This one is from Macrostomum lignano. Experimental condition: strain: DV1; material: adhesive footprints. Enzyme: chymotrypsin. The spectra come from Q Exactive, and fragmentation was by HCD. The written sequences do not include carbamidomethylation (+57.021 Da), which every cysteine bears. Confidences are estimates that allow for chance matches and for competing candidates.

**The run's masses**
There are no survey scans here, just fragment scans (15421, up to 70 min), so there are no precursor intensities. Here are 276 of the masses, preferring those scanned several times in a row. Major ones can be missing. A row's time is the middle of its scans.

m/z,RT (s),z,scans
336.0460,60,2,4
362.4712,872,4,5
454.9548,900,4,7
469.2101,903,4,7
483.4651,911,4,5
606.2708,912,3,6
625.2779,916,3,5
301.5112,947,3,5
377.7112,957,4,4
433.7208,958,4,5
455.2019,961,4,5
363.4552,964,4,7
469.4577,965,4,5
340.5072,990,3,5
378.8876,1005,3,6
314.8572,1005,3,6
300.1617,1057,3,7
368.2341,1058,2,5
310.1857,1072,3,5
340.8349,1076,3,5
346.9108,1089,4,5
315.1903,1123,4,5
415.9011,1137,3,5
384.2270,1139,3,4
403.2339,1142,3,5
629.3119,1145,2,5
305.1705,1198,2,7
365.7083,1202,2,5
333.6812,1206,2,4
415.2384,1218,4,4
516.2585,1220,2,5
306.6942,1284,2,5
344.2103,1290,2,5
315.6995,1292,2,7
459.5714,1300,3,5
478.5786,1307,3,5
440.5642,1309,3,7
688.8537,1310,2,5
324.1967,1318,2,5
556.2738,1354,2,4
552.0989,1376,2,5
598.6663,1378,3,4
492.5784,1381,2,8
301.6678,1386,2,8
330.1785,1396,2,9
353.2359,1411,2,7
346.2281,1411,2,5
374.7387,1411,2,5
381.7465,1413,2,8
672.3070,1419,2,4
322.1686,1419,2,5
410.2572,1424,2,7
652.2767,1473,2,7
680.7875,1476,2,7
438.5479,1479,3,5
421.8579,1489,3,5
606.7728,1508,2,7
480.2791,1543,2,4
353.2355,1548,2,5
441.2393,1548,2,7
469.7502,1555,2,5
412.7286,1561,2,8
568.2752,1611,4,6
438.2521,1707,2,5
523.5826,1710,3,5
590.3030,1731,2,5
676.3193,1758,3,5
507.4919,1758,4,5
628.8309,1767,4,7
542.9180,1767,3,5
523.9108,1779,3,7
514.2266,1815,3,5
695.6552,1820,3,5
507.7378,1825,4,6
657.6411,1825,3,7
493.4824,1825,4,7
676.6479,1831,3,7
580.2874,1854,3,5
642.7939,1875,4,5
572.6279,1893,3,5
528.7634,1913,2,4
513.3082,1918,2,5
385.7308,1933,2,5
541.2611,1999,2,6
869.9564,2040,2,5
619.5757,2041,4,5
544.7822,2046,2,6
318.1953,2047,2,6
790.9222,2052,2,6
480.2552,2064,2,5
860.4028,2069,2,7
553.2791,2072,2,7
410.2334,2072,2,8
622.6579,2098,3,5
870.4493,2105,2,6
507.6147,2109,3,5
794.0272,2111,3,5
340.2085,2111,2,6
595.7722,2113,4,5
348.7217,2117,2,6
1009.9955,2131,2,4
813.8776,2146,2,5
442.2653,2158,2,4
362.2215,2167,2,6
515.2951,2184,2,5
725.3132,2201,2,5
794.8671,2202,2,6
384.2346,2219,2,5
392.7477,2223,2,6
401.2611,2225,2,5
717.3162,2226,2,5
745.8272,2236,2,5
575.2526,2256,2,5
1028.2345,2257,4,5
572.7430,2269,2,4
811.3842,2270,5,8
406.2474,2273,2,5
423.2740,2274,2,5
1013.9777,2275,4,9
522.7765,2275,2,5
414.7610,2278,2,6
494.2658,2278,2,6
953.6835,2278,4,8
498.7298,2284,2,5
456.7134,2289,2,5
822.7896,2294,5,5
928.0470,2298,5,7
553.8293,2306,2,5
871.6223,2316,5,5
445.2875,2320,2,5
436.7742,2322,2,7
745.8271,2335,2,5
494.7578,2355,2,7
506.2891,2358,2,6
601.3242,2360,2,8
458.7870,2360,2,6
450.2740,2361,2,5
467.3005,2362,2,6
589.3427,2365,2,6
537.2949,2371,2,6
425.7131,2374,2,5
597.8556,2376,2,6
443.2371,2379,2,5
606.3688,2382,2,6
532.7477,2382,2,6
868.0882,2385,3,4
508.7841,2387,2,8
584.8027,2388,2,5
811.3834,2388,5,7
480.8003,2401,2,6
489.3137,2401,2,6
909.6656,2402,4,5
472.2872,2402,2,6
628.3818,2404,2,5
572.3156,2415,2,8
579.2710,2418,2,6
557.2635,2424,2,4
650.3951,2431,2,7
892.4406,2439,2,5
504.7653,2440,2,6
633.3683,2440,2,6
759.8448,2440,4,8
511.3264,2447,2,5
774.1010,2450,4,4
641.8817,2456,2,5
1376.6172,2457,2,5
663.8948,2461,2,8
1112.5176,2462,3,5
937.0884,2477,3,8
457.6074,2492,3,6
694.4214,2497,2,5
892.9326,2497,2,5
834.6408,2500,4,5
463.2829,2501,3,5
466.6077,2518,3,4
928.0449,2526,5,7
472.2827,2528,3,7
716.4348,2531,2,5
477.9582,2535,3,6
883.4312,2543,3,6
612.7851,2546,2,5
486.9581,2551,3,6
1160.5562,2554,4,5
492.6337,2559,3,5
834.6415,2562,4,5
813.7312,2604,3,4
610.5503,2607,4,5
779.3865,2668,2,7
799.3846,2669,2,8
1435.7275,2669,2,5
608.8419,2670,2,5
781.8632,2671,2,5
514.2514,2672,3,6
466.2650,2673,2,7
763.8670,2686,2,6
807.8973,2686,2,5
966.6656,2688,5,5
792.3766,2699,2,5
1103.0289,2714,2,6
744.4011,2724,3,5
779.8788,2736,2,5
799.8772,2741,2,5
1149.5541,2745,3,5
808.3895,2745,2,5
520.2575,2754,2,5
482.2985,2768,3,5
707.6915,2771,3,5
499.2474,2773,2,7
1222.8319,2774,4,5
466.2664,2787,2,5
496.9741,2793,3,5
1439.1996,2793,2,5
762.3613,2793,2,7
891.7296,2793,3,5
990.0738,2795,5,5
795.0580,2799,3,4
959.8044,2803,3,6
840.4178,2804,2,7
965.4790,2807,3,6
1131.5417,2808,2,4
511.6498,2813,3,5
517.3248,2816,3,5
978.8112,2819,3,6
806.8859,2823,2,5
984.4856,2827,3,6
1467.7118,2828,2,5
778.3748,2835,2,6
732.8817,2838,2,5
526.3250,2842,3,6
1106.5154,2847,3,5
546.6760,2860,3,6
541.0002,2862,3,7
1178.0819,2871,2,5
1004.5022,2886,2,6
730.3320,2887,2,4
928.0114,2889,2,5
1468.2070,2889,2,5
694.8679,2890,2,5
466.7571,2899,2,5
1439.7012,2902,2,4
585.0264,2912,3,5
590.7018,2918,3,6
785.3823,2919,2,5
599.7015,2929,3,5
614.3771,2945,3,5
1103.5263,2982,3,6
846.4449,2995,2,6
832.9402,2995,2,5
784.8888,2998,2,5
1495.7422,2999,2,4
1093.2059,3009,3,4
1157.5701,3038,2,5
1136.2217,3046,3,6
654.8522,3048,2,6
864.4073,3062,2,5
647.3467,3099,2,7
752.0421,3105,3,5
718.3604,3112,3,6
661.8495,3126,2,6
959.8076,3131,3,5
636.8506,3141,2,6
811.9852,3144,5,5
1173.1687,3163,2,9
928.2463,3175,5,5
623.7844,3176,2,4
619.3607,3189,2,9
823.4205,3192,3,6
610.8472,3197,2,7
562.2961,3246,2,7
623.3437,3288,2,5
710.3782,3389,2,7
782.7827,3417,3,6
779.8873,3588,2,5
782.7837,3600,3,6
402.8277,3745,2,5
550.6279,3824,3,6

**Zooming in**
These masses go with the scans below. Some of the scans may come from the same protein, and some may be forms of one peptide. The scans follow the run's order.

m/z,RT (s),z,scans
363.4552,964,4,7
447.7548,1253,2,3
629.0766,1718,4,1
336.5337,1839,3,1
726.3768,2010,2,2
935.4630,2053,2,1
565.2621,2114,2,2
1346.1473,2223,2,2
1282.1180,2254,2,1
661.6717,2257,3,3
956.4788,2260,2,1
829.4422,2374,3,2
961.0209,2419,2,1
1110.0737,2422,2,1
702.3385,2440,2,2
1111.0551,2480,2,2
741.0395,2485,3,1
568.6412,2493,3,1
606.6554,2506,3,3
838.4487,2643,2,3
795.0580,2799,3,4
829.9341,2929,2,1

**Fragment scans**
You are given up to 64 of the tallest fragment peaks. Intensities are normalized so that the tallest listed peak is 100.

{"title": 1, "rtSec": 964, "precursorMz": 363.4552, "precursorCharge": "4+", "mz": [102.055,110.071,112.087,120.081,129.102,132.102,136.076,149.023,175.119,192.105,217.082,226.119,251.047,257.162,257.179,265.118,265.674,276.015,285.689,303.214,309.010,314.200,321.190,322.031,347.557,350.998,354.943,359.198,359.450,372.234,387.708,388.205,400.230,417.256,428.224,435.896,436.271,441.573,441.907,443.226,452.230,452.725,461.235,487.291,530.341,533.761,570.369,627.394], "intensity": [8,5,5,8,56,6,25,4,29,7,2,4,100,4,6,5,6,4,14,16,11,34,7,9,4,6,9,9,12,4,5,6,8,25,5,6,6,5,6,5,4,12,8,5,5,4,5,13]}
Sequence: KKKYEDEINKR
Confidence: very strong, 99%
Protein: Keratin, type II cytoskeletal 2 epidermal (KRT2, P35908, Homo sapiens) (or a close relative), a common contaminant
Peak labels: 102.06 = imm. E, 112.09 = imm. R-NH3, 129.10 = b2(2+), 136.08 = imm. Y, 175.12 = y1, 257.16 = y4-NH3(2+), 265.67 = y4(2+), 303.21 = y2, 321.19 = y5-H2O(2+), 359.20 = p-NH3(4+), 359.45 = p-NH3(4+) 13C, 387.71 = y6(2+), 388.21 = b6-NH3(2+), 400.23 = y3-NH3, 417.26 = y3, 441.57 = y10(3+), 441.91 = y10(3+) 13C, 443.23 = y7-H2O(2+), 452.23 = y7(2+), 452.73 = b7-NH3(2+), 461.24 = b7(2+), 530.34 = y4, 533.76 = y8(2+)

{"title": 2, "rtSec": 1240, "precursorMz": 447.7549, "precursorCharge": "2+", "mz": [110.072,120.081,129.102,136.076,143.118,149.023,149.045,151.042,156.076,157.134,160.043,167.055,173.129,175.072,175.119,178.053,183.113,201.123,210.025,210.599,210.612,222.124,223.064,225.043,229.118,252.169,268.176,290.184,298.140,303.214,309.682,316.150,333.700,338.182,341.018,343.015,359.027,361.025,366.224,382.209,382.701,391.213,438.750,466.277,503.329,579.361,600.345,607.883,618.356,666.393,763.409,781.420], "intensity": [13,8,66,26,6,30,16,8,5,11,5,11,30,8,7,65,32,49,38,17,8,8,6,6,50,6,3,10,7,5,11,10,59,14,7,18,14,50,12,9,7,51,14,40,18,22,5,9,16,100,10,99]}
Sequence: IDSLKRY
Confidence: strong, 90%
Protein: Keratin, type II cytoskeletal 2 epidermal (KRT2, P35908, Homo sapiens) (or a close relative), a common contaminant
Peak labels: 136.08 = imm. Y, 201.12 = a2, 229.12 = b2, 290.18 = y4(2+), 298.14 = b3-H2O, 316.15 = b3, 333.70 = y5(2+), 338.18 = y2, 382.21 = y6-H2O(2+), 382.70 = y6-NH3(2+), 391.21 = y6(2+), 438.75 = p-H2O(2+), 466.28 = y3, 579.36 = y4, 666.39 = y5, 763.41 = y6-H2O, 781.42 = y6

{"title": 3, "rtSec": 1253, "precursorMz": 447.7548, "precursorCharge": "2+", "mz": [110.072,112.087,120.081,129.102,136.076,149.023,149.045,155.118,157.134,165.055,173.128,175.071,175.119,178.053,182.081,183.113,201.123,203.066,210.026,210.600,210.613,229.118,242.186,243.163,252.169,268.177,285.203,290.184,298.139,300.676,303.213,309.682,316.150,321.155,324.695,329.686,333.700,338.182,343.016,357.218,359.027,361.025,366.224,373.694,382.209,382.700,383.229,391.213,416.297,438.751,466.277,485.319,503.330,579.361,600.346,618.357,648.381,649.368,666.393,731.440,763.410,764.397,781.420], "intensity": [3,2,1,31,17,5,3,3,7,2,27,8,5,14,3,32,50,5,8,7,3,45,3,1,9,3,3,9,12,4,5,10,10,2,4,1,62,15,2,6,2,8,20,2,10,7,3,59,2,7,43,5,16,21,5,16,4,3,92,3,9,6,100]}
The same precursor as scan 2 and at about the same time. Recurring here: scan 2's y2, y3, y4, y4(2+), y5, y5(2+), y6 and y6(2+).
Sequence: IDSLKRY
Confidence: strong, 95%
Protein: Keratin, type II cytoskeletal 2 epidermal (KRT2, P35908, Homo sapiens) (or a close relative), a common contaminant
Peak labels: 112.09 = imm. R-NH3, 136.08 = imm. Y, 175.07 = DS-CO internal, 182.08 = y1, 201.12 = a2, 203.07 = DS internal, 229.12 = b2, 242.19 = LK internal, 285.20 = KR internal, 290.18 = y4(2+), 298.14 = b3-H2O, 316.15 = b3, 321.16 = y2-NH3, 324.70 = y5-H2O(2+), 333.70 = y5(2+), 338.18 = y2, 357.22 = b6(2+), 382.21 = y6-H2O(2+), 382.70 = y6-NH3(2+), 391.21 = y6(2+), 438.75 = p-H2O(2+), 466.28 = y3, 485.32 = SLKR internal, 579.36 = y4, 648.38 = y5-H2O, 649.37 = y5-NH3, 666.39 = y5, 763.41 = y6-H2O, 764.40 = y6-NH3, 781.42 = y6

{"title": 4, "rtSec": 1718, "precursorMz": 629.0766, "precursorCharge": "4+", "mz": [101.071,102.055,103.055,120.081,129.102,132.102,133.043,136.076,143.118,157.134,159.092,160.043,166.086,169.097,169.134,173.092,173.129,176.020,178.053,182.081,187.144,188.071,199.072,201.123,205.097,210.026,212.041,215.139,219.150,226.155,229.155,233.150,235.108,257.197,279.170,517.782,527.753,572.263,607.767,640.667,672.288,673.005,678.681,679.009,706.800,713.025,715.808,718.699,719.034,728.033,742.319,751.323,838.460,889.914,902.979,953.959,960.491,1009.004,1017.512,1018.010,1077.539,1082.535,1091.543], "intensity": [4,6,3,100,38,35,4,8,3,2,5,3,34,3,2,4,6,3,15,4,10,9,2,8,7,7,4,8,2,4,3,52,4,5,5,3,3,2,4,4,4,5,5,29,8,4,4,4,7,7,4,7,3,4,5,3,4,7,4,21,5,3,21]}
Sequence: KKKYEDEINKRTAAEN(+0.98)DFVTL
Confidence: strong, 85%
Protein: Keratin, type II cytoskeletal 2 epidermal (KRT2, P35908, Homo sapiens) (or a close relative), a common contaminant
Peak labels: 102.06 = imm. E, 120.08 = imm. F, 129.10 = b2(2+), 132.10 = y1, 136.08 = imm. Y, 173.09 = TA internal, 173.13 = VT-CO internal, 201.12 = VT internal, 215.14 = y2-H2O, 233.15 = y2, 257.20 = b2, 517.78 = b8(2+), 640.67 = b16(3+), 679.01 = b17(3+), 728.03 = b18(3+), 838.46 = b14(2+), 902.98 = b15(2+), 960.49 = b16(2+), 1009.00 = b17-H2O(2+), 1018.01 = b17(2+), 1082.54 = b18-H2O(2+), 1091.54 = b18(2+)

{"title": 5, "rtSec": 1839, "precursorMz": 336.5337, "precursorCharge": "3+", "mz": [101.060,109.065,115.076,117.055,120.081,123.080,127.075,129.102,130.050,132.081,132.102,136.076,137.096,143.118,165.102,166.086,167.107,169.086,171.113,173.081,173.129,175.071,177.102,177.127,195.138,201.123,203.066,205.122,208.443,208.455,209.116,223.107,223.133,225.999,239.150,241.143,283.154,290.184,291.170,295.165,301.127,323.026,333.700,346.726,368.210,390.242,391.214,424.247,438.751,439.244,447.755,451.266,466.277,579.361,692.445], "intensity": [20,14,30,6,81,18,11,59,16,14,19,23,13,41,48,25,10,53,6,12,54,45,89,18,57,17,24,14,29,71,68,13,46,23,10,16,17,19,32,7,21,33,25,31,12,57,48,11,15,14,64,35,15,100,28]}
Against scan 2, this peptide measures about 113.08 Da heavier. Shifted by that mass, divided by the ion's charge: that scan's y2 to 451.27 (y3 here), y3 to 579.36 (y4 here), y4 to 692.45 (y5 here), y4(2+) to 346.73 (y5(2+) here), y5(2+) to 390.24 (y6(2+) here).
Sequence: IDSLKRYL
Confidence: very strong, 99%
Protein: Keratin, type II cytoskeletal 2 epidermal (KRT2, P35908, Homo sapiens) (or a close relative), a common contaminant
Peak labels: 132.10 = y1, 136.08 = imm. Y, 201.12 = a2, 290.18 = y4(2+), 295.17 = y2, 346.73 = y5(2+), 390.24 = y6(2+), 438.75 = b7(2+), 439.24 = y7-NH3(2+), 447.76 = y7(2+), 451.27 = y3, 579.36 = y4, 692.45 = y5

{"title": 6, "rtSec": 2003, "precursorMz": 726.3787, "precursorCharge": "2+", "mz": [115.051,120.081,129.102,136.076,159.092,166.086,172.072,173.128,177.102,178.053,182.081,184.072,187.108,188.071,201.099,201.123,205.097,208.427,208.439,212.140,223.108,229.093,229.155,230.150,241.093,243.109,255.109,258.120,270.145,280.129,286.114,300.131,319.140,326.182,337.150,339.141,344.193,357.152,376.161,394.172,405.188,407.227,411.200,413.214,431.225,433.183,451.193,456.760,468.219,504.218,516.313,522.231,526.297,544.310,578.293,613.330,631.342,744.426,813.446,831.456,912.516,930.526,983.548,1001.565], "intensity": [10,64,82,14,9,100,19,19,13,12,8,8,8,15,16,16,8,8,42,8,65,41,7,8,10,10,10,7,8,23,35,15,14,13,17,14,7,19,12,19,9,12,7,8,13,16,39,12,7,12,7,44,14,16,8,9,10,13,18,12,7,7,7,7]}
Sequence: GGTKSISISVAGGGGGF
Confidence: very strong, 99%
Protein: Keratin, type II cytoskeletal 2 epidermal (KRT2, P35908, Homo sapiens) (or a close relative), a common contaminant
Peak labels: 115.05 = b2, 120.08 = imm. F, 166.09 = y1, 172.07 = GGG internal, 173.13 = SI-CO internal, 187.11 = SV internal, 201.12 = SI internal, 205.10 = y2-H2O, 212.14 = TK-H2O internal, 223.11 = y2, 229.09 = GGGG internal, 230.15 = TK internal, 243.11 = AGGG internal, 280.13 = y3, 319.14 = y4-H2O, 326.18 = b4-H2O, 337.15 = y4, 344.19 = b4, 394.17 = y5, 407.23 = b9-H2O(2+), 413.21 = b5-H2O, 431.23 = b5, 451.19 = y6, 456.76 = b10-H2O(2+), 516.31 = a6, 522.23 = y7, 526.30 = b6-H2O, 544.31 = b6, 613.33 = b7-H2O, 631.34 = b7, 744.43 = b8, 813.45 = b9-H2O, 831.46 = b9, 912.52 = b10-H2O, 930.53 = b10, 983.55 = b11-H2O, 1001.57 = b11

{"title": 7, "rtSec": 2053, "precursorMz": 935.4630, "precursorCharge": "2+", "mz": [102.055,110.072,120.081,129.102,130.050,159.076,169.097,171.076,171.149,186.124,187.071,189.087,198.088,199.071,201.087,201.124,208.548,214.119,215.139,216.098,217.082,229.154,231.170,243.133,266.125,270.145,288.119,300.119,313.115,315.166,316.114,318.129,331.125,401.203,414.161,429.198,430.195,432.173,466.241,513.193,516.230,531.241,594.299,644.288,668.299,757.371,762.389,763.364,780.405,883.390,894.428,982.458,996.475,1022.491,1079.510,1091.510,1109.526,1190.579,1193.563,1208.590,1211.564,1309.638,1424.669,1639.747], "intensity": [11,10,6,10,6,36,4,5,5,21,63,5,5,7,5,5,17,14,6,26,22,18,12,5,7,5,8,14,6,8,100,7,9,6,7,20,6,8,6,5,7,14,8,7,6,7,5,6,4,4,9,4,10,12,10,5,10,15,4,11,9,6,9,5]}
Sequence: DAEISQIHQSVTDTNVI
Confidence: very strong, 99%
Protein: Keratin, type II cytoskeletal 2 epidermal (KRT2, P35908, Homo sapiens) (or a close relative), a common contaminant
Peak labels: 102.06 = imm. E, 110.07 = imm. H, 159.08 = a2, 186.12 = NV-CO internal, 187.07 = b2, 189.09 = TD-CO internal, 198.09 = SQ-H2O internal, 199.07 = TD-H2O internal, 201.09 = AE internal, 201.12 = IS internal, 214.12 = NV internal, 215.14 = EI-CO internal, 216.10 = SQ internal, 217.08 = TD internal, 231.17 = y2, 243.13 = EI internal, 266.13 = HQ internal, 288.12 = a3, 300.12 = TDT-H2O internal, 313.12 = DTN-H2O internal, 315.17 = QSV internal, 316.11 = b3, 318.13 = TDT internal, 331.13 = DTN internal, 401.20 = a4, 429.20 = b4, 430.20 = DTNV internal, 432.17 = TDTN internal, 466.24 = SQIH internal, 516.23 = b5, 644.29 = b6, 757.37 = b7, 763.36 = b14(2+), 894.43 = b8, 1022.49 = b9, 1091.51 = b10-H2O, 1109.53 = b10, 1190.58 = b11-H2O, 1208.59 = b11, 1309.64 = b12, 1424.67 = b13, 1639.75 = b15

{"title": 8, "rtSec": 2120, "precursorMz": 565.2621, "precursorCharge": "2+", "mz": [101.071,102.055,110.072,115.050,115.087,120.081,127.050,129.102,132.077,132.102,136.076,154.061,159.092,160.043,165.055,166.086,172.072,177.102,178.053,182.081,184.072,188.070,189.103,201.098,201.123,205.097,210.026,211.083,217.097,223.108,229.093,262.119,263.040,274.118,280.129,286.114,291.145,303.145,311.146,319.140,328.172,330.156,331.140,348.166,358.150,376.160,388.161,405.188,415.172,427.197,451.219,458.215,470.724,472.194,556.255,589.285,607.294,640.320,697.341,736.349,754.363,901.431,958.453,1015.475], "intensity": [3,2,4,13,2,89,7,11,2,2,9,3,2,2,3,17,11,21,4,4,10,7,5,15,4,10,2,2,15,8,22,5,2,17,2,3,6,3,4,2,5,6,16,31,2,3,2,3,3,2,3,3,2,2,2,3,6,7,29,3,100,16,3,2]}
Sequence: GGGGFGGGRFGGF
Confidence: very strong, 99%
Protein: Keratin, type II cytoskeletal 2 epidermal (KRT2, P35908, Homo sapiens) (or a close relative), a common contaminant
Peak labels: 115.05 = b2, 120.08 = imm. F, 154.06 = b3-H2O, 166.09 = y1, 172.07 = b3, 201.10 = a4, 205.10 = y2-H2O, 211.08 = b4-H2O, 223.11 = y2, 229.09 = b4, 262.12 = y3-H2O, 280.13 = y3, 319.14 = GGGF internal, 328.17 = GGGR internal, 348.17 = a5, 358.15 = b5-H2O, 376.16 = b5, 415.17 = b6-H2O, 427.20 = y4, 451.22 = y9(2+), 472.19 = b7-H2O, 556.26 = p-H2O(2+), 640.32 = y6, 697.34 = y7, 754.36 = y8, 901.43 = y9, 958.45 = y10, 1015.48 = y11

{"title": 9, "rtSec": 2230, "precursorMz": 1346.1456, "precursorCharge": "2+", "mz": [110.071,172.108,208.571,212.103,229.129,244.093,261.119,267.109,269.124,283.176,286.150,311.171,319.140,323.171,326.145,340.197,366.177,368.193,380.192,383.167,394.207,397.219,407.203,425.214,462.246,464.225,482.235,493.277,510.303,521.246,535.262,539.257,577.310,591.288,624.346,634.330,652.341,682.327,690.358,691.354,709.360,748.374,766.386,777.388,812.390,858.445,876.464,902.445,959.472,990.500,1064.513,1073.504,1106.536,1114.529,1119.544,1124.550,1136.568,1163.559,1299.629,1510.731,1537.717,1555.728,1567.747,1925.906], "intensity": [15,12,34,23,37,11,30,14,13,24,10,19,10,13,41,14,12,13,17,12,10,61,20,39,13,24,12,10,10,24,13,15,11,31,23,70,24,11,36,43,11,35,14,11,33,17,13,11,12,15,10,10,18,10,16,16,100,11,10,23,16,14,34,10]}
Sequence: GGPGGVGGLGGPGGFGPGGYPGGIHEVSVNQ
Confidence: very strong, 99%
Protein: Keratin, type II cytoskeletal 2 epidermal (KRT2, P35908, Homo sapiens) (or a close relative), a common contaminant
Peak labels: 110.07 = imm. H, 212.10 = b3, 244.09 = y2-NH3, 261.12 = y2, 267.11 = HE internal, 269.12 = b4, 311.17 = PGGV internal, 319.14 = GGFG internal, 326.15 = b5, 366.18 = HEV internal, 368.19 = PGGVG internal, 380.19 = IHE internal, 397.22 = a6, 407.20 = b6-H2O, 425.21 = b6, 462.25 = PGGIH internal, 464.23 = b7-H2O, 482.24 = b7, 521.25 = b8-H2O, 539.26 = b8, 591.29 = PGGIHE internal, 624.35 = a9, 634.33 = b9-H2O, 652.34 = b9, 691.35 = b10-H2O, 709.36 = b10, 748.37 = b11-H2O, 766.39 = b11, 812.39 = y7, 902.45 = b13-H2O, 959.47 = b14-H2O, 1073.50 = b26(2+), 1106.54 = b15-H2O, 1119.54 = y11-NH3, 1124.55 = b15, 1136.57 = y11, 1163.56 = b16-H2O, 1299.63 = y12, 1510.73 = y15, 1537.72 = b20-H2O, 1555.73 = b20, 1567.75 = y16, 1925.91 = y20

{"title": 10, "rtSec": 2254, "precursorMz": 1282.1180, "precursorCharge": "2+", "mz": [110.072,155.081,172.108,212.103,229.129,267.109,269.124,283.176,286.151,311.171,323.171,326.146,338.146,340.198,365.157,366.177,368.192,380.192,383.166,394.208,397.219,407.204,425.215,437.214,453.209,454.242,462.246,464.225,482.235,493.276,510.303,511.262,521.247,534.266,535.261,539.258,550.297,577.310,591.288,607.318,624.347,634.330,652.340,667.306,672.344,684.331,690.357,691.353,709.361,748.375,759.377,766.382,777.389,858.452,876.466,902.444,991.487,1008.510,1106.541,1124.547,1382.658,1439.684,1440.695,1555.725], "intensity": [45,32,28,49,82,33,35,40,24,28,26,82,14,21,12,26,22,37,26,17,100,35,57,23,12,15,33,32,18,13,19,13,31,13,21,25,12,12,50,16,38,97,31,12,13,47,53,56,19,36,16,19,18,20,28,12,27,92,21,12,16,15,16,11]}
Compared with scan 9, this peptide measures about 128.06 Da lighter. The peaks in common include scan 9's b6, b7, b8, b9, b10, b11, b15 and b20. Shifted by that mass: scan 9's y7 to 684.33 (y6 here), y11 to 1008.51 (y10 here), y15 to 1382.66 (y14 here), y16 to 1439.68 (y15 here).
Sequence: GGPGGVGGLGGPGGFGPGGYPGGIHEVSVN
Confidence: strong, 90%
Protein: Keratin, type II cytoskeletal 2 epidermal (KRT2, P35908, Homo sapiens) (or a close relative), a common contaminant
Peak labels: 110.07 = imm. H, 155.08 = GP internal, 212.10 = b3, 267.11 = HE internal, 269.12 = b4, 311.17 = PGGV internal, 326.15 = b5, 366.18 = HEV internal, 368.19 = PGGVG internal, 380.19 = IHE internal, 397.22 = a6, 407.20 = b6-H2O, 425.22 = b6, 437.21 = GIHE internal, 453.21 = HEVS internal, 454.24 = a7, 462.25 = PGGIH internal, 464.23 = b7-H2O, 482.24 = b7, 511.26 = a8, 521.25 = b8-H2O, 539.26 = b8, 591.29 = PGGIHE internal, 624.35 = a9, 634.33 = b9-H2O, 652.34 = b9, 667.31 = y6-NH3, 684.33 = y6, 691.35 = b10-H2O, 709.36 = b10, 748.38 = b11-H2O, 766.38 = b11, 902.44 = b13-H2O, 991.49 = y10-NH3, 1008.51 = y10, 1106.54 = b15-H2O, 1124.55 = b15, 1382.66 = y14, 1439.68 = y15, 1440.70 = y15 13C, 1555.73 = b20

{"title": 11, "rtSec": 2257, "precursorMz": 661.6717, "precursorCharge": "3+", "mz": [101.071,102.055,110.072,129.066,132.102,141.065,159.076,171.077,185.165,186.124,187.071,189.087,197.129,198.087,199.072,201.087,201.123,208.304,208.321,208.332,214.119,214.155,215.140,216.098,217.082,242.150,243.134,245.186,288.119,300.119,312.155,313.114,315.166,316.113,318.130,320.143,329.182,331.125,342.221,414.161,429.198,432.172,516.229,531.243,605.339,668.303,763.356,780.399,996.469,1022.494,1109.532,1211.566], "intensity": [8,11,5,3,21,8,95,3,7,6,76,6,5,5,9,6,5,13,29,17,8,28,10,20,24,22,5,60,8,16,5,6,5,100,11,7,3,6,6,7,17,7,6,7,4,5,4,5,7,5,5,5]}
Against scan 7, this peptide measures about 113.08 Da heavier. Shared peaks include that scan's b2, b3, b4, b5, b9, b10 and b14(2+).
Sequence: DAEISQIHQSVTDTNVIL
Confidence: very strong, 99%
Protein: Keratin, type II cytoskeletal 2 epidermal (KRT2, P35908, Homo sapiens) (or a close relative), a common contaminant
Peak labels: 101.07 = imm. Q, 102.06 = imm. E, 110.07 = imm. H, 132.10 = y1, 159.08 = a2, 186.12 = NV-CO internal, 187.07 = b2, 189.09 = TD-CO internal, 198.09 = SQ-H2O internal, 199.07 = TD-H2O internal, 201.09 = AE internal, 201.12 = IS internal, 214.12 = NV internal, 214.16 = QI-CO internal, 215.14 = EI-CO internal, 216.10 = SQ internal, 217.08 = TD internal, 242.15 = QI internal, 243.13 = EI internal, 245.19 = y2, 288.12 = a3, 300.12 = TDT-H2O internal, 313.11 = DTN-H2O internal, 315.17 = QSV internal, 316.11 = b3, 318.13 = TDT internal, 329.18 = ISQ internal, 331.13 = DTN internal, 429.20 = b4, 432.17 = TDTN internal, 516.23 = b5, 763.36 = b14(2+), 1022.49 = b9, 1109.53 = b10

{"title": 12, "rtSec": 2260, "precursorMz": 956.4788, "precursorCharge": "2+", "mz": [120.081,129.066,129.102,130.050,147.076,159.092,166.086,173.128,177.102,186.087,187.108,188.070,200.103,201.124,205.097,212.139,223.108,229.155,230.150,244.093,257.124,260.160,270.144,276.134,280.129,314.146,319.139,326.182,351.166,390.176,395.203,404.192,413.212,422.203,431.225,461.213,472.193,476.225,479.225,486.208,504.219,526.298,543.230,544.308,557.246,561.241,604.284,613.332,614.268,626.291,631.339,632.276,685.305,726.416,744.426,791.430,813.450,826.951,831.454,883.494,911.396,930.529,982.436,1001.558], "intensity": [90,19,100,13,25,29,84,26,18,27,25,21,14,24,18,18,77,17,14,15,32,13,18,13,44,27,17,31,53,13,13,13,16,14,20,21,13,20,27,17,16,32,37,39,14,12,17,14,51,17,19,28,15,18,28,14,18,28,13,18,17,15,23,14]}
Compared with scan 6, this peptide measures about 460.20 Da heavier. Recurring here: that scan's b7, b8, b9, b10, b11, y1, y2 and y3. Shifted by that mass: scan 6's y6 to 911.40 (y12 here), y7 to 982.44 (y13 here).
Sequence: GGTKSISISVAGGGGGFGAAGGF
Confidence: very strong, 99%
Protein: Keratin, type II cytoskeletal 2 epidermal (KRT2, P35908, Homo sapiens) (or a close relative), a common contaminant
Peak labels: 120.08 = imm. F, 129.07 = AG internal, 166.09 = y1, 173.13 = SI-CO internal, 186.09 = AGG internal, 187.11 = SV internal, 200.10 = GAA internal, 201.12 = SI internal, 205.10 = y2-H2O, 212.14 = TK-H2O internal, 223.11 = y2, 230.15 = TK internal, 257.12 = GAAG internal, 276.13 = FGA internal, 280.13 = y3, 319.14 = GGGF internal, 326.18 = b4-H2O, 351.17 = y4, 413.21 = b5-H2O, 422.20 = y5, 431.23 = b5, 479.23 = y6, 526.30 = b6-H2O, 544.31 = b6, 613.33 = b7-H2O, 626.29 = y7, 631.34 = b7, 726.42 = b8-H2O, 744.43 = b8, 813.45 = b9-H2O, 831.45 = b9, 911.40 = y12, 930.53 = b10, 982.44 = y13, 1001.56 = b11

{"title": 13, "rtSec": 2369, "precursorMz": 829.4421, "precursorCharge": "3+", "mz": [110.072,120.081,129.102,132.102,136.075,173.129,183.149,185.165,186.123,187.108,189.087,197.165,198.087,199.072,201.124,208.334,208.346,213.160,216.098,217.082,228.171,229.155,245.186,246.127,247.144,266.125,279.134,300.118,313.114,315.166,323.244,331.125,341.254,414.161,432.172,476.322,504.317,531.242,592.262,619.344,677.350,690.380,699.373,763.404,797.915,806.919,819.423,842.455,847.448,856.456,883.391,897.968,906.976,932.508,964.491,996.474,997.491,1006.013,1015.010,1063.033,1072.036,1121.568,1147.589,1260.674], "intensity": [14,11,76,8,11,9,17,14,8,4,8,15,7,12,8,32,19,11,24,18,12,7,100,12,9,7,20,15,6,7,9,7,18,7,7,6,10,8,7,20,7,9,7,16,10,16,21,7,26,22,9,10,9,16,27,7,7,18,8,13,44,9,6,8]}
Compared with scan 11, this peptide measures about 503.31 Da heavier. The peaks in common include that scan's y1 and y2. Shifted by that mass, divided by the ion's charge: that scan's b2 to 690.38 (b6 here), b3 to 819.42 (b7 here), b4 to 932.51 (b8 here), b14(2+) to 1015.01 (b18(2+) here).
Sequence: KVLYDAEISQIHQSVTDTNVIL
Confidence: very strong, 99%
Protein: Keratin, type II cytoskeletal 2 epidermal (KRT2, P35908, Homo sapiens) (or a close relative), a common contaminant
Peak labels: 110.07 = imm. H, 132.10 = y1, 136.08 = imm. Y, 173.13 = IS-CO internal, 185.17 = VL-CO internal, 187.11 = SV internal, 189.09 = TD-CO internal, 198.09 = SQ-H2O internal, 199.07 = TD-H2O internal, 201.12 = IS internal, 213.16 = VL internal, 216.10 = SQ internal, 217.08 = TD internal, 228.17 = b2, 245.19 = y2, 266.13 = HQ internal, 313.11 = DTN-H2O internal, 315.17 = QSV internal, 323.24 = b3-H2O, 331.13 = DTN internal, 341.25 = b3, 432.17 = TDTN internal, 476.32 = a4, 504.32 = b4, 619.34 = b5, 690.38 = b6, 699.37 = b12(2+), 763.40 = b13(2+), 797.92 = b14-H2O(2+), 806.92 = b14(2+), 819.42 = b7, 847.45 = b15-H2O(2+), 856.46 = b15(2+), 897.97 = b16-H2O(2+), 906.98 = b16(2+), 932.51 = b8, 964.49 = b17(2+), 1006.01 = b18-H2O(2+), 1015.01 = b18(2+), 1063.03 = b19-H2O(2+), 1072.04 = b19(2+), 1121.57 = b20(2+), 1147.59 = b10, 1260.67 = b11

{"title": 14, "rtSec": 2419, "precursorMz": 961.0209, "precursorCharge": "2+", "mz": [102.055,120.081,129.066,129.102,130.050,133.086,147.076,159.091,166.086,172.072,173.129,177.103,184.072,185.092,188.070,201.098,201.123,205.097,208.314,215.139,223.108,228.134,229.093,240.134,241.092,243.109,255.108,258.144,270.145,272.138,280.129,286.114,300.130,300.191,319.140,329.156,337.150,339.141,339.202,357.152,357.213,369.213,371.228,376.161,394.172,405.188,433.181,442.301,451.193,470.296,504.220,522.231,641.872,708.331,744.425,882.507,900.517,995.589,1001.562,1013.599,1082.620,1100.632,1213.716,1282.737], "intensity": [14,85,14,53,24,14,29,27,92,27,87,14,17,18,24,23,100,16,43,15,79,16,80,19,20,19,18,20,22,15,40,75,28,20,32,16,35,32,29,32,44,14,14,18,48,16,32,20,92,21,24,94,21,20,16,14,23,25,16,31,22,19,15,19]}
Against scan 6, this peptide measures about 469.28 Da heavier. Recurring here: that scan's y1, y2, y3, y4, y5, y6 and y7. Moved by the same mass: scan 6's b5 to 900.52 (b10 here), b6 to 1013.60 (b11 here), b7 to 1100.63 (b12 here), b8 to 1213.72 (b13 here).
Sequence: SLVGLGGTKSISISVAGGGGGF
Confidence: very strong, 99%
Protein: Keratin, type II cytoskeletal 2 epidermal (KRT2, P35908, Homo sapiens) (or a close relative), a common contaminant
Peak labels: 120.08 = imm. F, 129.07 = AG internal, 166.09 = y1, 172.07 = GGG internal, 173.13 = a2, 201.12 = b2, 205.10 = y2-H2O, 223.11 = y2, 228.13 = GLG internal, 229.09 = GGGG internal, 240.13 = SVA-H2O internal, 243.11 = AGGG internal, 258.14 = SVA internal, 280.13 = y3, 300.19 = b3, 319.14 = y4-H2O, 337.15 = y4, 339.20 = b4-H2O, 357.21 = b4, 371.23 = ISVA internal, 394.17 = y5, 442.30 = a5, 451.19 = y6, 470.30 = b5, 522.23 = y7, 641.87 = b14-H2O(2+), 708.33 = y9, 882.51 = b10-H2O, 900.52 = b10, 995.59 = b11-H2O, 1013.60 = b11, 1082.62 = b12-H2O, 1100.63 = b12, 1213.72 = b13, 1282.74 = b14-H2O

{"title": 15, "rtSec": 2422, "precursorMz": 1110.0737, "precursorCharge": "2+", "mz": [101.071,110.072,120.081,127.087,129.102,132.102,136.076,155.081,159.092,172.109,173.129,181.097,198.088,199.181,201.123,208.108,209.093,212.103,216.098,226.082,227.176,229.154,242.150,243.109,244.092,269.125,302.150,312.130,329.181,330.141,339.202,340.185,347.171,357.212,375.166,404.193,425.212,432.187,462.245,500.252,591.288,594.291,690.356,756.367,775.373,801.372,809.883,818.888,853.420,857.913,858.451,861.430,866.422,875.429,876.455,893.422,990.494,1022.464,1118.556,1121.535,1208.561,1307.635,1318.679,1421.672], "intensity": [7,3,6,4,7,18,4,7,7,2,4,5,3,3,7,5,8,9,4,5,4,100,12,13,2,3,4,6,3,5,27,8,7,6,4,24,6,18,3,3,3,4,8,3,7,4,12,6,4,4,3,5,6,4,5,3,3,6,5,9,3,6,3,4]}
Sequence: GPGGYPGGIHEVSVNQSLLQPL
Confidence: very strong, 99%
Protein: Keratin, type II cytoskeletal 2 epidermal (KRT2, P35908, Homo sapiens) (or a close relative), a common contaminant
Peak labels: 101.07 = imm. Q, 110.07 = imm. H, 127.09 = a2, 132.10 = y1, 136.08 = imm. Y, 155.08 = b2, 173.13 = SL-CO internal, 198.09 = QS-H2O internal, 199.18 = LL-CO internal, 201.12 = SL internal, 212.10 = b3, 216.10 = QS internal, 227.18 = LL internal, 229.15 = y2, 242.15 = LQ internal, 243.11 = NQ internal, 269.13 = b4, 312.13 = NQS-H2O internal, 329.18 = QSL internal, 330.14 = NQS internal, 339.20 = y3-H2O, 340.19 = y3-NH3, 357.21 = y3, 375.17 = PGGY internal, 404.19 = a5, 432.19 = b5, 462.25 = PGGIH internal, 591.29 = PGGIHE internal, 756.37 = b9, 775.37 = b16(2+), 809.88 = b17-H2O(2+), 818.89 = b17(2+), 866.42 = b18-H2O(2+), 875.43 = b18(2+), 893.42 = b10, 1022.46 = b11, 1121.54 = b12, 1208.56 = b13, 1307.64 = b14, 1421.67 = b15

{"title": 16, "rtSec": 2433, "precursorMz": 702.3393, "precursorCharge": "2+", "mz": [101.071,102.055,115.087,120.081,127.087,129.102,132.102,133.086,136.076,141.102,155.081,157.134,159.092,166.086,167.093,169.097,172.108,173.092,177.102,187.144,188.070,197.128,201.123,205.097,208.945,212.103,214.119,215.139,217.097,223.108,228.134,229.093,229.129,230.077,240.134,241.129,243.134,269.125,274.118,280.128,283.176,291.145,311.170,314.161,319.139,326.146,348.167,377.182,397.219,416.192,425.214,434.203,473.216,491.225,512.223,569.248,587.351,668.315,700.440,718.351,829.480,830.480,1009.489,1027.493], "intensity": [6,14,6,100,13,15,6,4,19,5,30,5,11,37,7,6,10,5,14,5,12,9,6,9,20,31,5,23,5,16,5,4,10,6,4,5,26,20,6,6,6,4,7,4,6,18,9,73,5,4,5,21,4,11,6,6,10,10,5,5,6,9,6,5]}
Sequence: GGFGGPGGVGGLGGPGGF
Confidence: very strong, 99%
Protein: Keratin, type II cytoskeletal 2 epidermal (KRT2, P35908, Homo sapiens) (or a close relative), a common contaminant
Peak labels: 120.08 = imm. F, 166.09 = y1, 205.10 = y2-H2O, 212.10 = GGP internal, 214.12 = GGV internal, 223.11 = y2, 228.13 = GGL internal, 269.13 = GGPG internal, 280.13 = y3, 291.15 = a4, 311.17 = PGGV internal, 319.14 = b4, 377.18 = y4, 425.21 = PGGVGG internal, 434.20 = y5, 473.22 = b6, 491.23 = y6, 512.22 = b7-H2O, 569.25 = b8-H2O, 668.32 = b9-H2O, 718.35 = y9, 1009.49 = b14-H2O, 1027.49 = b14

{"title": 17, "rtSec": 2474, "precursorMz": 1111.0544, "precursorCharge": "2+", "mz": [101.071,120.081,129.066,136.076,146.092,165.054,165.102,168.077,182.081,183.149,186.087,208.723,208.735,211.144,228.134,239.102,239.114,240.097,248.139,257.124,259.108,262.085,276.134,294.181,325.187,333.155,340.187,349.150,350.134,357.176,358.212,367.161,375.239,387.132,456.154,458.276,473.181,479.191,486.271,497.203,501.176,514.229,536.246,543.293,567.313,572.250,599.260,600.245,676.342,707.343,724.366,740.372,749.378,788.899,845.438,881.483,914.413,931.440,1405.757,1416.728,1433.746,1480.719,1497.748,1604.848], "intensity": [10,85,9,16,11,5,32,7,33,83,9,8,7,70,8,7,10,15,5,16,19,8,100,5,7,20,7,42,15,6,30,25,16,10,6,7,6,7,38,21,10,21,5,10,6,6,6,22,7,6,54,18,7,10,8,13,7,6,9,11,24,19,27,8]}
Sequence: QQM(+15.99)NVGTRPINLEPIFQGY
Confidence: strong, 90%
Protein: Keratin, type II cytoskeletal 2 epidermal (KRT2, P35908, Homo sapiens) (or a close relative), a common contaminant
Peak labels: 101.07 = a1, 120.08 = imm. F, 136.08 = imm. Y, 182.08 = y1, 183.15 = PI-CO internal, 186.09 = QG internal, 211.14 = PI internal, 228.13 = IN internal, 239.10 = y2, 239.11 = b2-H2O, 240.10 = b2-NH3, 248.14 = FQ-CO internal, 257.12 = b2, 262.09 = M(+15.99)N internal, 276.13 = FQ internal, 325.19 = PIN internal, 333.16 = FQG internal, 340.19 = LEP internal, 349.15 = y3-H2O, 350.13 = y3-NH3, 357.18 = NLE internal, 358.21 = PIF internal, 367.16 = y3, 387.13 = b3-NH3, 486.27 = PIFQ internal, 497.20 = y4-NH3, 501.18 = b4-NH3, 514.23 = y4, 543.29 = PIFQG internal, 567.31 = PINLE internal, 599.26 = b5-H2O, 600.25 = b5-NH3, 676.34 = b12-NH3(2+), 707.34 = y6-NH3, 724.37 = y6, 740.37 = b13-H2O(2+), 749.38 = b13(2+), 788.90 = b14-H2O(2+), 845.44 = b15-H2O(2+), 914.41 = b8-NH3, 931.44 = b8, 1433.75 = b13-CH4SO, 1480.72 = b13-NH3, 1497.75 = b13, 1604.85 = y14

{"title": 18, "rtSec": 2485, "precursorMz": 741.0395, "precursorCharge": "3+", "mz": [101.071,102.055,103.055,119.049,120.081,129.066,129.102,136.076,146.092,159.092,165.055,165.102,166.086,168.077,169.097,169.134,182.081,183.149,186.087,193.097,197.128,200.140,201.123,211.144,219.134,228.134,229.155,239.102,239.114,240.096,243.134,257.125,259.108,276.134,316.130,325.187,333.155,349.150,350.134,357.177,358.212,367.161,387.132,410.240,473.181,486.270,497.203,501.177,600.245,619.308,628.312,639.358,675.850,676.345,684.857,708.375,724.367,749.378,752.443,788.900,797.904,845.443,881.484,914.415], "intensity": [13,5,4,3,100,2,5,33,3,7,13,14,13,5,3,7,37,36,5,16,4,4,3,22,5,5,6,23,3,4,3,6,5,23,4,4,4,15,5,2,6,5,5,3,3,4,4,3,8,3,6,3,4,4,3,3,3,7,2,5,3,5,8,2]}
The same neutral mass as scan 17, at another charge and at about the same time. Shared peaks include scan 17's b2, b13(2+), y1, y2, y3 and y6.
Sequence: QQM(+15.99)NVGTRPINLEPIFQGY
Confidence: strong, 90%
Protein: Keratin, type II cytoskeletal 2 epidermal (KRT2, P35908, Homo sapiens) (or a close relative), a common contaminant
Peak labels: 101.07 = a1, 102.06 = imm. E, 120.08 = imm. F, 136.08 = imm. Y, 182.08 = y1, 183.15 = PI-CO internal, 186.09 = QG internal, 200.14 = IN-CO internal, 211.14 = PI internal, 228.13 = IN internal, 239.10 = y2, 239.11 = b2-H2O, 240.10 = b2-NH3, 243.13 = LE internal, 257.13 = b2, 276.13 = FQ internal, 325.19 = PIN internal, 333.16 = FQG internal, 349.15 = y3-H2O, 350.13 = y3-NH3, 357.18 = NLE internal, 358.21 = PIF internal, 367.16 = y3, 387.13 = b3-NH3, 486.27 = PIFQ internal, 497.20 = y4-NH3, 501.18 = b4-NH3, 600.25 = b5-NH3, 619.31 = b11-H2O(2+), 628.31 = b11(2+), 675.85 = b12-H2O(2+), 676.35 = b12-NH3(2+), 684.86 = b12(2+), 724.37 = y6, 749.38 = b13(2+), 788.90 = b14-H2O(2+), 797.90 = b14(2+), 845.44 = b15-H2O(2+), 914.42 = b8-NH3

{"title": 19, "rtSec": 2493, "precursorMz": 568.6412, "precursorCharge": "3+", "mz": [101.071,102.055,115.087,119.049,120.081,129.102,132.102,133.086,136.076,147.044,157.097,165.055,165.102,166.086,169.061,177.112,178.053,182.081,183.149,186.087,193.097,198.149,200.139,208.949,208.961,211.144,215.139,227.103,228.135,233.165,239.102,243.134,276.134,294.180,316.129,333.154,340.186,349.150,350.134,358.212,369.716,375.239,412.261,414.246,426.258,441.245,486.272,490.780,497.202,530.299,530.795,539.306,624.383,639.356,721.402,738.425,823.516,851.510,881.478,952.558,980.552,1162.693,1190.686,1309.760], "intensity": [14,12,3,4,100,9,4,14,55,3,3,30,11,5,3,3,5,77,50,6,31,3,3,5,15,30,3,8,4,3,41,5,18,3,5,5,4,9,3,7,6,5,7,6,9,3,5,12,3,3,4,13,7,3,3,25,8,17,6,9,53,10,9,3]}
Compared with scan 17, the neutral mass is about 517.19 Da lighter. Shared peaks include that scan's y1 and y2. Shifted by that mass, divided by the ion's charge: that scan's b8 to 414.25 (b4 here), b13 to 980.55 (b9 here), b13(2+) to 490.78 (b9(2+) here).
Sequence: VGTRPINLEPIFQGY
Confidence: very strong, 99%
Protein: Keratin, type II cytoskeletal 2 epidermal (KRT2, P35908, Homo sapiens) (or a close relative), a common contaminant
Peak labels: 101.07 = imm. Q, 102.06 = imm. E, 120.08 = imm. F, 129.10 = a2, 136.08 = imm. Y, 157.10 = b2, 182.08 = y1, 183.15 = PI-CO internal, 186.09 = QG internal, 200.14 = IN-CO internal, 211.14 = PI internal, 215.14 = LE-CO internal, 227.10 = EP internal, 228.14 = IN internal, 239.10 = y2, 243.13 = LE internal, 276.13 = FQ internal, 333.15 = FQG internal, 340.19 = LEP internal, 349.15 = y3-H2O, 350.13 = y3-NH3, 358.21 = PIF internal, 369.72 = b7(2+), 414.25 = b4, 426.26 = b8(2+), 486.27 = PIFQ internal, 490.78 = b9(2+), 497.20 = y4-NH3, 530.30 = b10-H2O(2+), 530.80 = b10-NH3(2+), 539.31 = b10(2+), 624.38 = b6, 721.40 = b7-NH3, 738.43 = b7, 823.52 = a8, 851.51 = b8, 952.56 = a9, 980.55 = b9, 1162.69 = a11, 1190.69 = b11

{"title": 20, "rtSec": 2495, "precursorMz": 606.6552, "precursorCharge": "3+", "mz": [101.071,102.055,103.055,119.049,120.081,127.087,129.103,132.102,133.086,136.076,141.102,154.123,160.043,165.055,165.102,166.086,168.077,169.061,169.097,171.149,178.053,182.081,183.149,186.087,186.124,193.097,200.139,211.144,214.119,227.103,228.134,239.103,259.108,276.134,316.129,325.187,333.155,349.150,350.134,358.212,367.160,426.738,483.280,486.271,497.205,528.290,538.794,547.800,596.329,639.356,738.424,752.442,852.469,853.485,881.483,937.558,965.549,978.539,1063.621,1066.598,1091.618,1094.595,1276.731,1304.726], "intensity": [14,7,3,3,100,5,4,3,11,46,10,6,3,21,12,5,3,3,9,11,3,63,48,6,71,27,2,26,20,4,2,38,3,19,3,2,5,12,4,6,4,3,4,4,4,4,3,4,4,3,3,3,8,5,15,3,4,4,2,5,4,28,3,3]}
Against scan 19, this peptide measures about 114.04 Da heavier. Shared peaks include scan 19's y1 and y2. Shifted by that mass, divided by the ion's charge: scan 19's b4 to 528.29 (b5 here), b6 to 738.42 (b7 here), b7 to 852.47 (b8 here), b7(2+) to 426.74 (b8(2+) here), b8 to 965.55 (b9 here).
Sequence: NVGTRPINLEPIFQGY
Confidence: very strong, 99%
Protein: Keratin, type II cytoskeletal 2 epidermal (KRT2, P35908, Homo sapiens) (or a close relative), a common contaminant
Peak labels: 101.07 = imm. Q, 102.06 = imm. E, 120.08 = imm. F, 136.08 = imm. Y, 182.08 = y1, 183.15 = PI-CO internal, 186.09 = QG internal, 186.12 = a2, 200.14 = IN-CO internal, 211.14 = PI internal, 214.12 = b2, 227.10 = EP internal, 228.13 = IN internal, 239.10 = y2, 276.13 = FQ internal, 325.19 = PIN internal, 333.16 = FQG internal, 349.15 = y3-H2O, 350.13 = y3-NH3, 358.21 = PIF internal, 367.16 = y3, 426.74 = b8(2+), 483.28 = b9(2+), 486.27 = PIFQ internal, 497.21 = y4-NH3, 528.29 = b5, 538.79 = b10-H2O(2+), 547.80 = b10(2+), 596.33 = b11(2+), 738.42 = b7, 852.47 = b8, 937.56 = a9, 965.55 = b9, 1066.60 = a10, 1094.60 = b10, 1276.73 = a12, 1304.73 = b12

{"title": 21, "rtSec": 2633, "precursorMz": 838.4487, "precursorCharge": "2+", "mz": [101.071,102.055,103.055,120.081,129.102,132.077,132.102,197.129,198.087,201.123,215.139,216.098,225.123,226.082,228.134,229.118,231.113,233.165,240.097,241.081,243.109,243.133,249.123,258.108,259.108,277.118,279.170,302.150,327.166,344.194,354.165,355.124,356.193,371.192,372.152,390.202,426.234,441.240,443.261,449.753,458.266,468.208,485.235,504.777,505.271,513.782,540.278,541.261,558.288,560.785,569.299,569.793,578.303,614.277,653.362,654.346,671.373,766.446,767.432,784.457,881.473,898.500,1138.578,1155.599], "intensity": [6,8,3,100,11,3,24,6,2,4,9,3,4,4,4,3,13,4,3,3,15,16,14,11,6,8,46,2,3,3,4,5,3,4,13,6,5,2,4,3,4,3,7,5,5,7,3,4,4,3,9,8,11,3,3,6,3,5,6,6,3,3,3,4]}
Sequence: QSKVDLLNQEIEFL
Confidence: very strong, 99%
Protein: Keratin, type II cytoskeletal 2 epidermal (KRT2, P35908, Homo sapiens) (or a close relative), a common contaminant
Peak labels: 101.07 = a1, 102.06 = imm. E, 120.08 = imm. F, 132.10 = y1, 198.09 = b2-H2O, 201.12 = DL-CO internal, 215.14 = EI-CO internal, 216.10 = b2, 225.12 = EI-H2O internal, 228.13 = LN internal, 229.12 = DL internal, 240.10 = QE-H2O internal, 243.11 = NQ internal, 243.13 = EI internal, 249.12 = EF-CO internal, 258.11 = QE internal, 259.11 = EF-H2O internal, 277.12 = EF internal, 279.17 = y2, 327.17 = b3-NH3, 344.19 = b3, 356.19 = LNQ internal, 371.19 = QEI internal, 372.15 = NQE internal, 390.20 = y3-H2O, 426.23 = b4-NH3, 441.24 = b8-NH3(2+), 443.26 = b4, 449.75 = b8(2+), 485.24 = LNQE internal, 504.78 = b9-H2O(2+), 505.27 = b9-NH3(2+), 513.78 = b9(2+), 540.28 = b5-H2O, 541.26 = b5-NH3, 558.29 = b5, 569.30 = b10-H2O(2+), 569.79 = b10-NH3(2+), 578.30 = b10(2+), 653.36 = b6-H2O, 654.35 = b6-NH3, 671.37 = b6, 766.45 = b7-H2O, 767.43 = b7-NH3, 784.46 = b7, 881.47 = b8-NH3, 898.50 = b8, 1138.58 = b10-NH3, 1155.60 = b10

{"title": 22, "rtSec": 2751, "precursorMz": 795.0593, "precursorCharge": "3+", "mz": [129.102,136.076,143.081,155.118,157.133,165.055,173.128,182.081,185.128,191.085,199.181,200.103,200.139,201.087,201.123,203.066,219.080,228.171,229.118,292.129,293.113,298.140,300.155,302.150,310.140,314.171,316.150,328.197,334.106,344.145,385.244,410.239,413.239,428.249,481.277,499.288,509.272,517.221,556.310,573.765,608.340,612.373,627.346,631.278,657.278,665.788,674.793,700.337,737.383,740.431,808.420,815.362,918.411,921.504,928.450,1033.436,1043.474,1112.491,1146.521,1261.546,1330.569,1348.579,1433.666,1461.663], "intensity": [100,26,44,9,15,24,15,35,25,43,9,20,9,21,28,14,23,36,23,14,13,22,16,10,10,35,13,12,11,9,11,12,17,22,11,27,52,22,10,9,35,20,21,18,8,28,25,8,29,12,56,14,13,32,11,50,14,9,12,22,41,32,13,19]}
Sequence: SMDNSRNLDLDSIIAEVKAQY via the M+1 peak
Confidence: very strong, 99%
Protein: Keratin, type II cytoskeletal 2 epidermal (KRT2, P35908, Homo sapiens) (or a close relative), a common contaminant
Peak labels: 136.08 = imm. Y, 157.13 = IA-CO internal, 173.13 = SI-CO internal, 182.08 = y1, 185.13 = IA internal, 191.09 = a2, 200.10 = AQ internal, 200.14 = KA internal, 201.09 = AE internal, 201.12 = SI internal, 203.07 = DS internal, 219.08 = b2, 228.17 = VK internal, 229.12 = LD internal, 292.13 = y2-H2O, 293.11 = y2-NH3, 298.14 = LDS-H2O internal, 300.16 = AEV internal, 310.14 = y2, 314.17 = IAE internal, 316.15 = LDS internal, 328.20 = KAQ internal, 334.11 = b3, 344.15 = DLD internal, 385.24 = SIIA internal, 413.24 = IAEV internal, 428.25 = AEVK internal, 509.27 = y4, 517.22 = b9(2+), 573.77 = b10(2+), 608.34 = y5, 631.28 = b11(2+), 665.79 = b12-H2O(2+), 674.79 = b12(2+), 737.38 = y6, 808.42 = y7, 918.41 = b8, 921.50 = y8, 928.45 = b17-H2O(2+), 1033.44 = b9, 1146.52 = b10, 1261.55 = b11, 1330.57 = b12-H2O, 1348.58 = b12, 1433.67 = a13, 1461.66 = b13

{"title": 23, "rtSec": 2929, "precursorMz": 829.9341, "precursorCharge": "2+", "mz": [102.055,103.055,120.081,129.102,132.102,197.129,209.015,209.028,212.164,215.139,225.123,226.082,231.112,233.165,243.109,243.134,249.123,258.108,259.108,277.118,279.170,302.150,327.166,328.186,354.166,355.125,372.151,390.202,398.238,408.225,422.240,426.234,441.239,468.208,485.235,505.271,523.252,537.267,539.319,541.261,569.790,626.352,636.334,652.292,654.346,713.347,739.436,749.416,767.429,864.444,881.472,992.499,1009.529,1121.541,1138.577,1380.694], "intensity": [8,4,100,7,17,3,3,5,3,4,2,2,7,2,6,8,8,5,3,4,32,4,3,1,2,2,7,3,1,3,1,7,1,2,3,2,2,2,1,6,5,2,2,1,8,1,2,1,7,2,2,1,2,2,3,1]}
Compared with scan 21, the neutral mass is about 17.03 Da lighter. Shared peaks include scan 21's y1 and y2. Moved by the same mass: scan 21's b3 to 327.17, b4 to 426.23, b5 to 541.26, b6 to 654.35, b7 to 767.43.
Sequence: (-17.03)-QSKVDLLNQEIEFL
Confidence: very strong, 99%
Protein: Keratin, type II cytoskeletal 2 epidermal (KRT2, P35908, Homo sapiens) (or a close relative), a common contaminant
Peak labels: 102.06 = imm. E, 120.08 = imm. F, 132.10 = y1, 215.14 = EI-CO internal, 225.12 = EI-H2O internal, 243.11 = NQ internal, 243.13 = EI internal, 249.12 = EF-CO internal, 258.11 = QE internal, 259.11 = EF-H2O internal, 277.12 = EF internal, 279.17 = y2, 327.17 = b3, 328.19 = VDL internal, 372.15 = NQE internal, 390.20 = y3-H2O, 398.24 = a4, 408.23 = b4-H2O, 426.23 = b4, 441.24 = b8(2+), 485.24 = LNQE internal, 505.27 = b9(2+), 523.25 = b5-H2O, 541.26 = b5, 569.79 = b10(2+), 626.35 = a6, 636.33 = b6-H2O, 654.35 = b6, 739.44 = a7, 749.42 = b7-H2O, 767.43 = b7, 864.44 = b8-NH3, 881.47 = b8, 992.50 = b9-NH3, 1009.53 = b9, 1121.54 = b10-NH3, 1138.58 = b10, 1380.69 = b12

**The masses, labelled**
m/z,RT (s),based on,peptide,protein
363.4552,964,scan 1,KKKYEDEINKR,"KRT2 of Homo sapiens (or a close relative), a contaminant"
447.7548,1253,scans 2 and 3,IDSLKRY,"KRT2 of Homo sapiens (or a close relative), a contaminant"
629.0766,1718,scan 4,KKKYEDEINKRTAAEN(+0.98)DFVTL,"KRT2 of Homo sapiens (or a close relative), a contaminant"
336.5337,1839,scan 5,IDSLKRYL,"KRT2 of Homo sapiens (or a close relative), a contaminant"
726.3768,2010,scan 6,GGTKSISISVAGGGGGF,"KRT2 of Homo sapiens (or a close relative), a contaminant"
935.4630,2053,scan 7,DAEISQIHQSVTDTNVI,"KRT2 of Homo sapiens (or a close relative), a contaminant"
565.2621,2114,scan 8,GGGGFGGGRFGGF,"KRT2 of Homo sapiens (or a close relative), a contaminant"
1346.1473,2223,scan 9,GGPGGVGGLGGPGGFGPGGYPGGIHEVSVNQ,"KRT2 of Homo sapiens (or a close relative), a contaminant"
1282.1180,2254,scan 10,GGPGGVGGLGGPGGFGPGGYPGGIHEVSVN,"KRT2 of Homo sapiens (or a close relative), a contaminant"
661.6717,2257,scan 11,DAEISQIHQSVTDTNVIL,"KRT2 of Homo sapiens (or a close relative), a contaminant"
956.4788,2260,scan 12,GGTKSISISVAGGGGGFGAAGGF,"KRT2 of Homo sapiens (or a close relative), a contaminant"
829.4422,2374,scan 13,KVLYDAEISQIHQSVTDTNVIL,"KRT2 of Homo sapiens (or a close relative), a contaminant"
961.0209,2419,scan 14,SLVGLGGTKSISISVAGGGGGF,"KRT2 of Homo sapiens (or a close relative), a contaminant"
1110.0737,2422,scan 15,GPGGYPGGIHEVSVNQSLLQPL,"KRT2 of Homo sapiens (or a close relative), a contaminant"
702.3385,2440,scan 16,GGFGGPGGVGGLGGPGGF,"KRT2 of Homo sapiens (or a close relative), a contaminant"
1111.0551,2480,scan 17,QQM(+15.99)NVGTRPINLEPIFQGY,"KRT2 of Homo sapiens (or a close relative), a contaminant"
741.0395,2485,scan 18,QQM(+15.99)NVGTRPINLEPIFQGY,"KRT2 of Homo sapiens (or a close relative), a contaminant"
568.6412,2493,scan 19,VGTRPINLEPIFQGY,"KRT2 of Homo sapiens (or a close relative), a contaminant"
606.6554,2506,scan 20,NVGTRPINLEPIFQGY,"KRT2 of Homo sapiens (or a close relative), a contaminant"
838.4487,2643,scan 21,QSKVDLLNQEIEFL,"KRT2 of Homo sapiens (or a close relative), a contaminant"
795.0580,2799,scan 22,SMDNSRNLDLDSIIAEVKAQY via the M+1 peak,"KRT2 of Homo sapiens (or a close relative), a contaminant"
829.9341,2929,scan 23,(-17.03)-QSKVDLLNQEIEFL,"KRT2 of Homo sapiens (or a close relative), a contaminant"

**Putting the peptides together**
- Scans 1, 2, 3, 4, 5, 6, 7, 8, 9, 10, 11, 12, 13, 14, 15, 16, 17, 18, 19, 20, 21, 22 and 23: 20 peptides of Keratin, type II cytoskeletal 2 epidermal (KRT2, P35908, Homo sapiens), a common contaminant. These scans cover residues 62-89, 114-163, 214-240, 265-285 and 300-356 of its 639 residues.